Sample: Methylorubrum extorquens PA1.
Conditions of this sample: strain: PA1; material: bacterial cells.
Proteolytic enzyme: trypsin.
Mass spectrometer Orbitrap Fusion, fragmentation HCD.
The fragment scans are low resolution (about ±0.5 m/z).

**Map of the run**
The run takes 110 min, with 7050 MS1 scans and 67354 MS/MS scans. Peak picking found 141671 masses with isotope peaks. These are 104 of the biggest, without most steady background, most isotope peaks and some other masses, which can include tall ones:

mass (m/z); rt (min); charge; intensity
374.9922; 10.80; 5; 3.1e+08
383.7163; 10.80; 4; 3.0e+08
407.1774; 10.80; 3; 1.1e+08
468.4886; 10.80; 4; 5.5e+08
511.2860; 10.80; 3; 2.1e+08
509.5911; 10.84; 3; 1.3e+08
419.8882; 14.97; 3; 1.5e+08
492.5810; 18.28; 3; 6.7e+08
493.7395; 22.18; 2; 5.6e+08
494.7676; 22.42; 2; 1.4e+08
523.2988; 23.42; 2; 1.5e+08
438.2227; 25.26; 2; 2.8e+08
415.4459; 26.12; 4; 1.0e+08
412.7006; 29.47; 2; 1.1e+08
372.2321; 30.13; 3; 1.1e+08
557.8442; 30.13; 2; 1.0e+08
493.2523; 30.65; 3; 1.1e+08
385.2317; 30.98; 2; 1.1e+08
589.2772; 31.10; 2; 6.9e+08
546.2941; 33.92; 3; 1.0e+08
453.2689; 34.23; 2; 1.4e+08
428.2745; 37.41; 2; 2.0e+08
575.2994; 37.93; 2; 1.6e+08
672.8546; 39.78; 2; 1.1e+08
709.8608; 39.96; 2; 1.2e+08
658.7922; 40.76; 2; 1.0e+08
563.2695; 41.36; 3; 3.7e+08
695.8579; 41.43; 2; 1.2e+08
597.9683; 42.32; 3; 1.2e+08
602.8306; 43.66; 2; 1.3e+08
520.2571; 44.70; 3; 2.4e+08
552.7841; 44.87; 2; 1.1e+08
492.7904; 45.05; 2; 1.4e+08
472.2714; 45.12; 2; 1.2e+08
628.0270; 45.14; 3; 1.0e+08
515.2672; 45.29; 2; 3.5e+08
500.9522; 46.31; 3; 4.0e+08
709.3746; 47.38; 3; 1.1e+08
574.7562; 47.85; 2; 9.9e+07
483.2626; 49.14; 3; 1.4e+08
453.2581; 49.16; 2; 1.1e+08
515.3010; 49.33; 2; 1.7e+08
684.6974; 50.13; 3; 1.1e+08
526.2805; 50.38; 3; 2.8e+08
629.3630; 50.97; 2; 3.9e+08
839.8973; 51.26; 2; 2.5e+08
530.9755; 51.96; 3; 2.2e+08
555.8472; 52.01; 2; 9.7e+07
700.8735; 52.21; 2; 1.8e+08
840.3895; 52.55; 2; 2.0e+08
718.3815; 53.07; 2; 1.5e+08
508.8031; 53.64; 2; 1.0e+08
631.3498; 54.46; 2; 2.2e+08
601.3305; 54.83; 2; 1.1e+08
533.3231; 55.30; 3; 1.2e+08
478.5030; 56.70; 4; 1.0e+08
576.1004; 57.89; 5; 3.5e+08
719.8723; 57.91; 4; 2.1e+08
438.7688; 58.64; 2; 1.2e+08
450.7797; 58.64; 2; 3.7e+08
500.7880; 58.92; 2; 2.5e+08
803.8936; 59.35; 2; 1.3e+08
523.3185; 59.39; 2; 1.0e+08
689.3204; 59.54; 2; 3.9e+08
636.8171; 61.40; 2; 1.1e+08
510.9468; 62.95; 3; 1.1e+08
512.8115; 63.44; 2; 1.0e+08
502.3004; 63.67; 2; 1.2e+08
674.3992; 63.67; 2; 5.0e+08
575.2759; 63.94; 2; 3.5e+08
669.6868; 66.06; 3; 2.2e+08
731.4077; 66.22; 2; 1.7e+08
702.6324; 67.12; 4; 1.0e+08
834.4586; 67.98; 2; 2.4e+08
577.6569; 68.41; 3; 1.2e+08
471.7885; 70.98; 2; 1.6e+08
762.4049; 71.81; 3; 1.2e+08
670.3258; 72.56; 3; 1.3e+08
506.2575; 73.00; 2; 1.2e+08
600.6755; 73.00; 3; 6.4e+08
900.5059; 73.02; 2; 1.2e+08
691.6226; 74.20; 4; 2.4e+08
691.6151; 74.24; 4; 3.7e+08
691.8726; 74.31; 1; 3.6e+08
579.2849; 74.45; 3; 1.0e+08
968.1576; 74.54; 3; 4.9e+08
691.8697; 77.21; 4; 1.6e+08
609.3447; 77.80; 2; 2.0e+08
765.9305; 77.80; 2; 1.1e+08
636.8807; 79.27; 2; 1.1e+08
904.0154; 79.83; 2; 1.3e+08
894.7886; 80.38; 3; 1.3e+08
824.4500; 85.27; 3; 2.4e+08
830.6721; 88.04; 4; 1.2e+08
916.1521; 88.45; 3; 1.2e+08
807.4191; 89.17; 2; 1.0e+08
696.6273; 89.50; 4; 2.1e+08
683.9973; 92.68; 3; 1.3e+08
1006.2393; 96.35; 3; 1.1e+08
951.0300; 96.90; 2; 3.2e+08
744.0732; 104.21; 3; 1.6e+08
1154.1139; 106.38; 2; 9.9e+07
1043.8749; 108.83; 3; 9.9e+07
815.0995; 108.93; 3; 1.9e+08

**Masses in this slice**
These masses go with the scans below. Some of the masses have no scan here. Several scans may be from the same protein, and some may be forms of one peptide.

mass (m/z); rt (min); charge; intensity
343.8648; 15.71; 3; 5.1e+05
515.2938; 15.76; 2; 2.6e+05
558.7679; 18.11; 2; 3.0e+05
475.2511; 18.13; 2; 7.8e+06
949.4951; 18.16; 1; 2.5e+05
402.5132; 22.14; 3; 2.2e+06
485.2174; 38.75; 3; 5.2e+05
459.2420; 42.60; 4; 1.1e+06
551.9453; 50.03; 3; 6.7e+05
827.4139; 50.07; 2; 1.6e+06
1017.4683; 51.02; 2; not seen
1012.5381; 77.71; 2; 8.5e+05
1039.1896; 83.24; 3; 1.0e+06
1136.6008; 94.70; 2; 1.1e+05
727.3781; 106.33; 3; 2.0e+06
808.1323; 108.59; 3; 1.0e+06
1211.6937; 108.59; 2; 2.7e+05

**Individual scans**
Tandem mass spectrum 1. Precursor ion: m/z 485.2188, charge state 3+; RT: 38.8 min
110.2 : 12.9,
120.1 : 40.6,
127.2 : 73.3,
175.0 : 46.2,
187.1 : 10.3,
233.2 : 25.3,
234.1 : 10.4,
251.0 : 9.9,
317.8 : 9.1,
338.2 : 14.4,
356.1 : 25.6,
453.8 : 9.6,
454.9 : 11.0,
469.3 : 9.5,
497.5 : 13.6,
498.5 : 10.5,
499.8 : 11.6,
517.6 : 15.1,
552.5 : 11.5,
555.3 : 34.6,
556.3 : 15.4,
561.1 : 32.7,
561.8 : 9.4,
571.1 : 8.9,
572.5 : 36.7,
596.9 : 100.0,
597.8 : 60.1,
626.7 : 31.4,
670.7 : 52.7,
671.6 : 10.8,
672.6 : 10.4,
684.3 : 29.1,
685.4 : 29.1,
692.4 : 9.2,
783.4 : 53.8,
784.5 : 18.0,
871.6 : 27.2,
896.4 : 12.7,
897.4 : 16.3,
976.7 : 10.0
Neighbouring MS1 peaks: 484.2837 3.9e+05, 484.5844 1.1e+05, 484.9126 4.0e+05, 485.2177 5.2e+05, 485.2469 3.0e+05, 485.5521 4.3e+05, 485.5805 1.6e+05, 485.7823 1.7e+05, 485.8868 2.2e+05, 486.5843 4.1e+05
Likeliest peptide: AMMSHIVEGYC[Carbamidomethyl]R, secure
Source protein: Gamma carbonic anhydrase family protein (KEC54_08705, A0A2N9AUV5, Methylorubrum extorquens)
Matched peaks:
y4+: 555.3
y5+ +E: 684.3
y6+ +V: 783.4
y7+ +I: 896.4
y8++ +H: 517.6
y9++ +S: 561.1
y10++ +M: 626.7
y1+ or a2+: 175.0
immonium H: 110.2
y4+ isotope: 556.3
y6+ isotope: 784.5

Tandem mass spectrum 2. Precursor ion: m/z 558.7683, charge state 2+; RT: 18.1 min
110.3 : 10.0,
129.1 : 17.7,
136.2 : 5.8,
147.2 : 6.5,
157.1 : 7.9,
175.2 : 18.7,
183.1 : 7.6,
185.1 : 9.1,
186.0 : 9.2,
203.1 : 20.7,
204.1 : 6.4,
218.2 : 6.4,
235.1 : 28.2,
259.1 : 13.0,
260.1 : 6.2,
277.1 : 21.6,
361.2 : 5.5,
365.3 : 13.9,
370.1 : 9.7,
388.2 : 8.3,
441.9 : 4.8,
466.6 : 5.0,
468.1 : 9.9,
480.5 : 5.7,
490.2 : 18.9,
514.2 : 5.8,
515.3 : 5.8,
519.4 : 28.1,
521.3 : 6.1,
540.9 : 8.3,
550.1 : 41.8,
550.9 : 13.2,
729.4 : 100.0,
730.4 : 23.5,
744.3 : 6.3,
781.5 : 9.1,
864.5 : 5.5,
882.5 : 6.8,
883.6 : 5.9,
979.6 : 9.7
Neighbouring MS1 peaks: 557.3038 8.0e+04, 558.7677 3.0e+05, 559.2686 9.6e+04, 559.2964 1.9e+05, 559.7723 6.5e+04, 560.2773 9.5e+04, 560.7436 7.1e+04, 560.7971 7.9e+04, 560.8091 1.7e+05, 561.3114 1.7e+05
Likeliest peptide: SDGQPITAGDR, secure
Source protein: Gamma carbonic anhydrase family protein (KEC54_08705, A0A2N9AUV5, Methylorubrum extorquens)
Matched peaks:
y1+ +R: 175.2
y5+: 519.4
y7+ +PI: 729.4
y7++: 365.3
b2+ +SD: 203.1
b4+ +GQ: 388.2
y1-H2O+: 157.1
b2-H2O+: 185.1
b2-NH3+: 186.0
b4-H2O+: 370.1
b5-NH3+: 468.1
precursor-H2O++: 550.1
y7+ isotope: 730.4

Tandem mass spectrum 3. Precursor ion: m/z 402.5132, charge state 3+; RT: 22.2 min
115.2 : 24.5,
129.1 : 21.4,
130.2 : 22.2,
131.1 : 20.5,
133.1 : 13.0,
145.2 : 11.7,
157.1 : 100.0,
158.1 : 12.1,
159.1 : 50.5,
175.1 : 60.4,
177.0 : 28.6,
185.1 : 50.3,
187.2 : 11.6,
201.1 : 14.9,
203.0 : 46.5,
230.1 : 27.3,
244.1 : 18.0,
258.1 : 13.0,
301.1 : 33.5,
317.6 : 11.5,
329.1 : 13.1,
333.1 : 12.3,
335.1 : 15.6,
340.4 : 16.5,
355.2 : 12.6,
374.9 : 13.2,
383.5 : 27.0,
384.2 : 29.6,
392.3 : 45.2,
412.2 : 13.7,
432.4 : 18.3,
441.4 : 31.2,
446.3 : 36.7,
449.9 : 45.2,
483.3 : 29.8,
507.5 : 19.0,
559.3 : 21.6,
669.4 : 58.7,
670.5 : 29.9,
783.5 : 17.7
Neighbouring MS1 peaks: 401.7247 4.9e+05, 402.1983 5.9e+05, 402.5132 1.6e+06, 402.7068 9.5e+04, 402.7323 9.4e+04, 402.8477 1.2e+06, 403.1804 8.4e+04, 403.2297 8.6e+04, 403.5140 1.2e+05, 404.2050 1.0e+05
Likeliest peptide: unknown

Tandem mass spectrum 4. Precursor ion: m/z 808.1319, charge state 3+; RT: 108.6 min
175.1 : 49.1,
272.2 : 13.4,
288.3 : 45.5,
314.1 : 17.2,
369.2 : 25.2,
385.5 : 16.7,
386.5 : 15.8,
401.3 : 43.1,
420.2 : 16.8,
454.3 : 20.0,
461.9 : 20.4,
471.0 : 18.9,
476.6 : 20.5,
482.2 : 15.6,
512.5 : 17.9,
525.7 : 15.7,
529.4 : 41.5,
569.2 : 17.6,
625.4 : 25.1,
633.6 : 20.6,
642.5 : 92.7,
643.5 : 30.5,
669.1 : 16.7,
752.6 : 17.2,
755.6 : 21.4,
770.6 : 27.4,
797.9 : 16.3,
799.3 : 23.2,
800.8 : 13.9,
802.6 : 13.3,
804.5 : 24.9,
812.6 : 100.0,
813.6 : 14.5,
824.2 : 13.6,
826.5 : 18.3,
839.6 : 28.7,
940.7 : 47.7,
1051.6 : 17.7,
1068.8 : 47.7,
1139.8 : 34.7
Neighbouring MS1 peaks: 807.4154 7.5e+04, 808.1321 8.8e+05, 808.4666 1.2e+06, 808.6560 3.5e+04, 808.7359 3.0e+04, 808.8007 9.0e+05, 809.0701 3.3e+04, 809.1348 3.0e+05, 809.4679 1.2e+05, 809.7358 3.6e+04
Likeliest peptide: QSLGISALSLANQAQQGILQLLR, secure
Source protein: Flagellin (Mchl_1408, B7KRS6, Methylorubrum extorquens)
Matched peaks:
y1+ +R: 175.1
y2+ +L: 288.3
y3+ +L: 401.3
y4+ +Q: 529.4
y5+ +L: 642.5
y6+ +I: 755.6
y7+ +G: 812.6
y8+ +Q: 940.7
y8++: 471.0
y9+ +Q: 1068.8
y10+ +A: 1139.8
b8+: 770.6
y5-NH3+: 625.4
y9-NH3+: 1051.6
b4-NH3+: 369.2
b5-NH3+: 482.2
b9-H2O+: 839.6
b13-H2O++: 633.6
b14-H2O++: 669.1
precursor-H2O+++: 802.6
y5+ isotope: 643.5
y7+ isotope: 813.6

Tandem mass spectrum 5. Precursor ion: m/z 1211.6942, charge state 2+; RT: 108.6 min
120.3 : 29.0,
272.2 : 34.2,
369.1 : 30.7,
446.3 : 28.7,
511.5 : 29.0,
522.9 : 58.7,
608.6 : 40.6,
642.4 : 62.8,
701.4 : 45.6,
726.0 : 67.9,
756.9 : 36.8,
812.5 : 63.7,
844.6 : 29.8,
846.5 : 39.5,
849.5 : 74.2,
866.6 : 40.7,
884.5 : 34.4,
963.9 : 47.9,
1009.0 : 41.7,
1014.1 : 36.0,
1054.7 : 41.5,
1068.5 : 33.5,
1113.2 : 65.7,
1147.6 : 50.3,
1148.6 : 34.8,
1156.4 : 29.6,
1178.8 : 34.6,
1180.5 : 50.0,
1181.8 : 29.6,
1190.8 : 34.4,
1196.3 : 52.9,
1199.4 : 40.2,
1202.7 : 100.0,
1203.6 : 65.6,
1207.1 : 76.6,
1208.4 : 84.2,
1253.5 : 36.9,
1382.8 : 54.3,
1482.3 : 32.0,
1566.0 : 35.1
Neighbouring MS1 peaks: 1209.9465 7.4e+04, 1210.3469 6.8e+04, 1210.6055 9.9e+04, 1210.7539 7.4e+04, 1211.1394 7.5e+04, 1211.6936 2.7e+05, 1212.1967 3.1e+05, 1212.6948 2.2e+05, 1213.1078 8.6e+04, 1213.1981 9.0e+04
The same neutral mass as scan 4, at another charge and at about the same time. Shared peaks include that scan's y5+, y7+ and y9+.
Likeliest peptide: QSLGISALSLANQAQQGILQLLR, uncertain
Source protein: Flagellin (Mchl_1408, B7KRS6, Methylorubrum extorquens), if the peptide is right
Matched peaks:
y5+: 642.4
y7+ +GI: 812.5
y9+ +QQ: 1068.5
y14+: 1566.0
y22++: 1147.6
y4-H2O+: 511.5
b4-NH3+: 369.1
precursor-H2O++: 1202.7

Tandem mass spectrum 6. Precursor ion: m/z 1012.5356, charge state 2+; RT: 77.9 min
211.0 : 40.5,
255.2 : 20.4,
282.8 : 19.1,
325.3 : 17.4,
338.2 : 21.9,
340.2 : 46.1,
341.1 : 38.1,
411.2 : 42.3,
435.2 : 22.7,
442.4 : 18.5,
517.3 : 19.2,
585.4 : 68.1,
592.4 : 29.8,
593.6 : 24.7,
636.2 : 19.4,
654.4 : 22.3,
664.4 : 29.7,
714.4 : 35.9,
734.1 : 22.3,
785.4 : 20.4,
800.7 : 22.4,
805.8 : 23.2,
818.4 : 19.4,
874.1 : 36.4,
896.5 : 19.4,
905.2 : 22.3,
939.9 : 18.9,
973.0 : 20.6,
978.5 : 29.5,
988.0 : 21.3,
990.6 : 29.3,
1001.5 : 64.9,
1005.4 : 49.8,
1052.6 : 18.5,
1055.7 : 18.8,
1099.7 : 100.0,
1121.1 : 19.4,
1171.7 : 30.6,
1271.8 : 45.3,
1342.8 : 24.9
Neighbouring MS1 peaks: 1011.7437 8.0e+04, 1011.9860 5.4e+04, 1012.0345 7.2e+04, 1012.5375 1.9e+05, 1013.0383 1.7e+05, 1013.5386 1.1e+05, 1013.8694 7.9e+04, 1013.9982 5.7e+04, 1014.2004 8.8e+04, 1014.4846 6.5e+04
Likeliest peptide: SLPLEAAATAGNTLEPALER, probable
Source protein: Uncharacterized protein (KEC54_08245, A0AAX3WIV9, Methylorubrum extorquens)
Matched peaks:
y5+: 585.4
y6+ +E: 714.4
y10+: 1099.7
y12+ +TA: 1271.8
y13+ +A: 1342.8
b4+: 411.2
y15-H2O++: 734.1
b7-H2O+: 664.4
a7+: 654.4

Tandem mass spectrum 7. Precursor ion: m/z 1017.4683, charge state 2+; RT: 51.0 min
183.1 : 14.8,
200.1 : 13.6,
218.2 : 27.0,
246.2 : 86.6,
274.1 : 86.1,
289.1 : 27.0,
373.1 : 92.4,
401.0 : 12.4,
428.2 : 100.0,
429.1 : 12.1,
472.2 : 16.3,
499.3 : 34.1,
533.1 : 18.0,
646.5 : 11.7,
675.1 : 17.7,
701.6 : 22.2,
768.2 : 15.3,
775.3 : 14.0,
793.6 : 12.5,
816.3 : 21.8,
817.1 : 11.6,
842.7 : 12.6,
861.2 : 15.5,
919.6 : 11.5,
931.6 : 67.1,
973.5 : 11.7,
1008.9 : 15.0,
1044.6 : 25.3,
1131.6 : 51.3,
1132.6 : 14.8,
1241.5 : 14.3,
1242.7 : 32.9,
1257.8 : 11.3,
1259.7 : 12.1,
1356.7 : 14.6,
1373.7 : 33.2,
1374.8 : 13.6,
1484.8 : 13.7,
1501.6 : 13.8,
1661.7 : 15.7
Likeliest peptide: C[Carbamidomethyl]LVC[Carbamidomethyl]QNQSIDDSDAPLAK, secure
Source protein: Cytochrome c-type biogenesis protein (cycL, A0A1S1P300, Methylorubrum extorquens)
Matched peaks:
y2+ +AK: 218.2
y4+ +PL: 428.2
y5+ +A: 499.3
y7+ +SD: 701.6
y8+ +D: 816.3
y9+ +D: 931.6
y10+ +I: 1044.6
y11+ +S: 1131.6
y12+ +Q: 1259.7
y13+ +N: 1373.7
y14+ +Q: 1501.6
y15+ +C[Carbamidomethyl]: 1661.7
b2+ +C[Carbamidomethyl]L: 274.1
b3+ +V: 373.1
b4+ +C[Carbamidomethyl]: 533.1
b6+ +QN: 775.3
y2-H2O+: 200.1
y12-H2O+: 1241.5
y13-NH3+: 1356.7
y14-NH3+: 1484.8
b8-NH3+: 973.5
a2+: 246.2
y4+ isotope: 429.1
y8+ isotope: 817.1
y11+ isotope: 1132.6
y13+ isotope: 1374.8

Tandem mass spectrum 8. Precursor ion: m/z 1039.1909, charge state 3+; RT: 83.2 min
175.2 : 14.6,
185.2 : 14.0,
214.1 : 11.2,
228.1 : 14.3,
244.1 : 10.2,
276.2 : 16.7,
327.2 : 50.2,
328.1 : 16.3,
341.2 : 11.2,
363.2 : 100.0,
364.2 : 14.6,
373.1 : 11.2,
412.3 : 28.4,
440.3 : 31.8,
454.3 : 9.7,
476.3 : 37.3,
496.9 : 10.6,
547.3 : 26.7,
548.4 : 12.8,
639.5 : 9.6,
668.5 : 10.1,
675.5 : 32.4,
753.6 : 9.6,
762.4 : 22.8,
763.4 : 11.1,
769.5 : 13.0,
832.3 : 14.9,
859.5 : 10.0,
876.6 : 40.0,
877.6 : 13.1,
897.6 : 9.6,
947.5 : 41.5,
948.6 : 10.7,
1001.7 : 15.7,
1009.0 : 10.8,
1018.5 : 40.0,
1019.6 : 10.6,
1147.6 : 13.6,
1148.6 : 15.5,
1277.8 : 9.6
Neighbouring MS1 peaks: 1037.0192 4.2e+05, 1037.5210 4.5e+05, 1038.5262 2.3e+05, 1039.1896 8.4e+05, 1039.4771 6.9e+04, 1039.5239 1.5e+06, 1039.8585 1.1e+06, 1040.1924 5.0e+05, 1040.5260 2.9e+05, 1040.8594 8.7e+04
Likeliest peptide: LVNILDTGASNLTNADLNEEAANSQALSTR, secure
Source protein: Flagellin (Mchl_1408, B7KRS6, Methylorubrum extorquens)
Matched peaks:
y1+ +R: 175.2
y2+ +T: 276.2
y3+ +S: 363.2
y4+ +L: 476.3
y5+ +A: 547.3
y6+ +Q: 675.5
y7+ +S: 762.4
y8+ +N: 876.6
y9+ +A: 947.5
y10+ +A: 1018.5
y11+ +E: 1147.6
b3+ +LVN: 327.2
b4+ +I: 440.3
b6+ +LD: 668.5
b7+ +T: 769.5
b9+ +GA: 897.6
y8-NH3+: 859.5
a2+: 185.2
a4+: 412.3
y3+ isotope: 364.2
y5+ isotope: 548.4
y7+ isotope: 763.4
y8+ isotope: 877.6
y9+ isotope: 948.6
y10+ isotope: 1019.6

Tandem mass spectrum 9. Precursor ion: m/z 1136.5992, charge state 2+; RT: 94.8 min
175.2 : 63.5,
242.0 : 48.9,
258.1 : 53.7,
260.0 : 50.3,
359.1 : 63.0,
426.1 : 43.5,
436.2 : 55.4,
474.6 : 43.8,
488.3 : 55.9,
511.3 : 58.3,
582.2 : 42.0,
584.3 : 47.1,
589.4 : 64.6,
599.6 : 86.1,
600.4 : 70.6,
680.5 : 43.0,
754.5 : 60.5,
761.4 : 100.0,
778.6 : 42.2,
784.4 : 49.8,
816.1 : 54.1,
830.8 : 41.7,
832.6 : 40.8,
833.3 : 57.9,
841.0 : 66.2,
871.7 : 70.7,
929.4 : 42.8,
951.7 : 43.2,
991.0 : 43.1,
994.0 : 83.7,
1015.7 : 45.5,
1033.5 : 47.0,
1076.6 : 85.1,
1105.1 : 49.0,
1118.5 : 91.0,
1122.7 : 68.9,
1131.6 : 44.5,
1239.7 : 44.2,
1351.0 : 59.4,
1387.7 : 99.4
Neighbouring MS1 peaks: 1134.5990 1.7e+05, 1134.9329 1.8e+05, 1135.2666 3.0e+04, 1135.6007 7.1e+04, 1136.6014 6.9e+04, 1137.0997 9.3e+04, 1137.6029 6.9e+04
Likeliest peptide: ASTVIGAATLGAQAWLGDDSVIR, probable
Source protein: Gamma carbonic anhydrase family protein (KEC54_08705, A0A2N9AUV5, Methylorubrum extorquens)
Matched peaks:
y1+ +R: 175.2
y5+: 589.4
y7+ +GD: 761.4
y10+ +AWL: 1131.6
y13+ +GAQ: 1387.7
b3+ +AST: 260.0
b4+ +V: 359.1
b6-H2O+: 511.3
b9-H2O+: 754.5

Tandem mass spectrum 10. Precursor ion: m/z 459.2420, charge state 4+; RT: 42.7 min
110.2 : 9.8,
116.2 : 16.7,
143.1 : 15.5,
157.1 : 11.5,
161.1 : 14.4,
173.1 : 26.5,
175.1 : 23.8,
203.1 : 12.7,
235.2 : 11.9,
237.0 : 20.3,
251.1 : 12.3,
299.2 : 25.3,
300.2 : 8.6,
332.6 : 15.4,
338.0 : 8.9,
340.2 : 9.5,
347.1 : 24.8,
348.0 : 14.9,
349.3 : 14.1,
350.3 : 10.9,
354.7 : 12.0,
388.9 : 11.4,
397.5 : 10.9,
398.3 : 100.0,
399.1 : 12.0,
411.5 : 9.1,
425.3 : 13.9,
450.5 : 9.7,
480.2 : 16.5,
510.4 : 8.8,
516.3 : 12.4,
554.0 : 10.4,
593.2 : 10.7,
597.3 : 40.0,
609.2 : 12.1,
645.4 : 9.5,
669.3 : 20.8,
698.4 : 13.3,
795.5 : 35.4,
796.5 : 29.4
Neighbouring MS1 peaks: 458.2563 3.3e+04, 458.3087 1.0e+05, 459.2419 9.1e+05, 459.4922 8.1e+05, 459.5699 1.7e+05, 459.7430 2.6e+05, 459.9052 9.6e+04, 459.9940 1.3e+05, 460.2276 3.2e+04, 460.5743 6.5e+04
Likeliest peptide: STVHIATESLPTHIGDR, secure
Source protein: Gamma carbonic anhydrase family protein (KEC54_08705, A0A2N9AUV5, Methylorubrum extorquens)
Matched peaks:
y1+ +R: 175.1
y3+ +GD: 347.1
y5+ +HI: 597.3
y5++: 299.2
y6+ +T: 698.4
y7+ +P: 795.5
y7++: 398.3
b4+: 425.3
b6+ +IA: 609.2
y1-H2O+: 157.1
a2+: 161.1
immonium H: 110.2

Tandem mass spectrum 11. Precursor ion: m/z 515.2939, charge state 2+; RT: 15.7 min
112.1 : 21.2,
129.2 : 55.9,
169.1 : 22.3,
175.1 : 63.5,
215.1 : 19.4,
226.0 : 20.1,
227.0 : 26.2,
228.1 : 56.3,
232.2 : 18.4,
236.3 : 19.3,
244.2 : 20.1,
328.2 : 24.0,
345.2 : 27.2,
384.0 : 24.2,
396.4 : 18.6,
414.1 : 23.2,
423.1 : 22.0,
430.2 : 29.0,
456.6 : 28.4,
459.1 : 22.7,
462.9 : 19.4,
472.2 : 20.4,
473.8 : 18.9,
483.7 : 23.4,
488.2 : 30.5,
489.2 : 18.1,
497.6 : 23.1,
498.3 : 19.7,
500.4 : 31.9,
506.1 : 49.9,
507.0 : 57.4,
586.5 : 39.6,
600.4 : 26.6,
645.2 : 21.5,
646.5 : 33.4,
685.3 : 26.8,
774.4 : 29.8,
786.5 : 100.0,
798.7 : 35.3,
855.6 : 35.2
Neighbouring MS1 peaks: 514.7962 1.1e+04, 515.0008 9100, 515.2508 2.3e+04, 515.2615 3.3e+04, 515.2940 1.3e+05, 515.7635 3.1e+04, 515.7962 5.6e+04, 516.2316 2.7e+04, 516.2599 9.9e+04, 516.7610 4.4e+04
Likeliest peptide: SRGEGVVIGR, secure
Source protein: Gamma carbonic anhydrase family protein (KEC54_08705, A0A2N9AUV5, Methylorubrum extorquens)
Matched peaks:
y1+ +R: 175.1
y2+ +G: 232.2
y3+ +I: 345.2
y6+ +GVV: 600.4
y8+ +GE: 786.5
b2+ +SR: 244.2
b4+ +GE: 430.2
b7+ +GVV: 685.3
b9+ +IG: 855.6
y2-NH3+: 215.1
y3-NH3+: 328.2
b2-NH3+: 227.0
precursor-H2O++: 506.1

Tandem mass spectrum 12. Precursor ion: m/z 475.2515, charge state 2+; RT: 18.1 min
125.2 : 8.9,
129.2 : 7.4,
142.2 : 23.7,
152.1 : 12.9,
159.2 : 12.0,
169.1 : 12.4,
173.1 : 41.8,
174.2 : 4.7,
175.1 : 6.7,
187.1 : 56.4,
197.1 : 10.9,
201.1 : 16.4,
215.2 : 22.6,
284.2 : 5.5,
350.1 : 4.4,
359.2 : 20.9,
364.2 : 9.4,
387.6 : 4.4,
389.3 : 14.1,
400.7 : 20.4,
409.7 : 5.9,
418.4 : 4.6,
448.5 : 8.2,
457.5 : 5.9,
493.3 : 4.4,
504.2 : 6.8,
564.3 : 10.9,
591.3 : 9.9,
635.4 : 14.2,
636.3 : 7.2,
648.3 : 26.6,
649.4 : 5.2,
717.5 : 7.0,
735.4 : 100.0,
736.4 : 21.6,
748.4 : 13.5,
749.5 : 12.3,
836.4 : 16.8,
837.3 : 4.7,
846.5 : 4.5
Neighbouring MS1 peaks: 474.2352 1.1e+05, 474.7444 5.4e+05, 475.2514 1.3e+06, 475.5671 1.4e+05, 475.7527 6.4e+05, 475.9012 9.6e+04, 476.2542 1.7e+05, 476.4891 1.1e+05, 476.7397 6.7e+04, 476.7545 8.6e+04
Likeliest peptide: LTSGSDTLR, secure
Source protein: Flagellin (Mchl_1408, B7KRS6, Methylorubrum extorquens)
Matched peaks:
y1+ +R: 175.1
y3+ +TL: 389.3
y4+ +D: 504.2
y5+ +S: 591.3
y6+ +G: 648.3
y7+ +S: 735.4
y8+ +T: 836.4
b2+ +LT: 215.2
b4+ +SG: 359.2
y8-H2O++: 409.7
b2-H2O+: 197.1
b3-H2O+: 284.2
a2+: 187.1
y6+ isotope: 649.4
y7+ isotope: 736.4
y8+ isotope: 837.3

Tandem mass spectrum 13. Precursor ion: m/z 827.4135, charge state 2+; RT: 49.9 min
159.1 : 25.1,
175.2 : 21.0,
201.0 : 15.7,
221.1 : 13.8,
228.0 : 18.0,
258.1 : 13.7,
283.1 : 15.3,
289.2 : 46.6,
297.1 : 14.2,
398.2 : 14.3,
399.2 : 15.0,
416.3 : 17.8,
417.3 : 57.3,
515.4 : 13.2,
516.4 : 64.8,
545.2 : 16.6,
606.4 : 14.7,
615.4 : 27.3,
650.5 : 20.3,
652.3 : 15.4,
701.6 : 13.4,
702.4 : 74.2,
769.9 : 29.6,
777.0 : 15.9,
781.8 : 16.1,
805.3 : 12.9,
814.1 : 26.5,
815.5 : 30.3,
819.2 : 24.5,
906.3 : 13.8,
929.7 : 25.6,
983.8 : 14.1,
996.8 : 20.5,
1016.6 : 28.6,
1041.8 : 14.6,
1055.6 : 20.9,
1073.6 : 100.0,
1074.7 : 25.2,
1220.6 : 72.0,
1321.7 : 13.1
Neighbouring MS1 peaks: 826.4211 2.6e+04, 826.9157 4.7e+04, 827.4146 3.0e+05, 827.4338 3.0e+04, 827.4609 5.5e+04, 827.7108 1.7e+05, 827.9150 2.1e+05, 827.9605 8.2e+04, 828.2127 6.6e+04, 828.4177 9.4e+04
Likeliest peptide: SASSTFGSNLSVVQNR, secure
Source protein: Flagellin (Mchl_1408, B7KRS6, Methylorubrum extorquens)
Matched peaks:
y1+ +R: 175.2
y2+ +N: 289.2
y3+ +Q: 417.3
y4+ +V: 516.4
y5+ +V: 615.4
y6+ +S: 702.4
y7+ +L: 815.5
y8+ +N: 929.7
y9+ +S: 1016.6
y10+ +G: 1073.6
y11+ +F: 1220.6
y12+ +T: 1321.7
b2+ +SA: 159.1
y3-H2O+: 399.2
y10-H2O+: 1055.6
y12-H2O++: 652.3
b5-H2O+: 416.3
y10+ isotope: 1074.7

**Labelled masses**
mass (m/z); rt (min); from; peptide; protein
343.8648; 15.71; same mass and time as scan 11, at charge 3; SRGEGVVIGR; Gamma carbonic anhydrase family protein (A0A2N9AUV5)
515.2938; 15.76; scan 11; SRGEGVVIGR; Gamma carbonic anhydrase family protein (A0A2N9AUV5)
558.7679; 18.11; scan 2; SDGQPITAGDR; Gamma carbonic anhydrase family protein (A0A2N9AUV5)
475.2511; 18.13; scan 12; LTSGSDTLR; Flagellin (B7KRS6)
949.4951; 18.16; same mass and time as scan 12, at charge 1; LTSGSDTLR; Flagellin (B7KRS6)
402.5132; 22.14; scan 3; unknown; -
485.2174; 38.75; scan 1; AMMSHIVEGYC[Carbamidomethyl]R; Gamma carbonic anhydrase family protein (A0A2N9AUV5)
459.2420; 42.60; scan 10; STVHIATESLPTHIGDR; Gamma carbonic anhydrase family protein (A0A2N9AUV5)
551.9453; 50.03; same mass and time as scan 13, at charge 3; SASSTFGSNLSVVQNR; Flagellin (B7KRS6)
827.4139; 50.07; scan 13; SASSTFGSNLSVVQNR; Flagellin (B7KRS6)
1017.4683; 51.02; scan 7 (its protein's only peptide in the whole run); C[Carbamidomethyl]LVC[Carbamidomethyl]QNQSIDDSDAPLAK; cycL (rests on one peptide)
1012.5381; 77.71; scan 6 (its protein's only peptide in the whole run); SLPLEAAATAGNTLEPALER; Uncharacterized protein (A0AAX3WIV9) (rests on one peptide)
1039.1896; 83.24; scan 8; LVNILDTGASNLTNADLNEEAANSQALSTR; Flagellin (B7KRS6)
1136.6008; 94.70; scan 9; ASTVIGAATLGAQAWLGDDSVIR; Gamma carbonic anhydrase family protein (A0A2N9AUV5)
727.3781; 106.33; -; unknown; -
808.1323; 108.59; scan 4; QSLGISALSLANQAQQGILQLLR; Flagellin (B7KRS6)
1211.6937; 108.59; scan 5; QSLGISALSLANQAQQGILQLLR (uncertain); Flagellin (B7KRS6), if the peptide is right

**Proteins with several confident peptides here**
- Scans 1, 2, 9, 10 and 11: 5 peptides of Gamma carbonic anhydrase family protein (KEC54_08705, A0A2N9AUV5, Methylorubrum extorquens). These scans cover residues 26-59, 66-82, 233-242 and 316-327 of its 340 residues.
- Scans 4, 8, 12 and 13: 4 peptides of Flagellin (Mchl_1408, B7KRS6, Methylorubrum extorquens). These scans cover residues 316-340 and 347-399 of its 399 residues. Scan 5 may belong here too.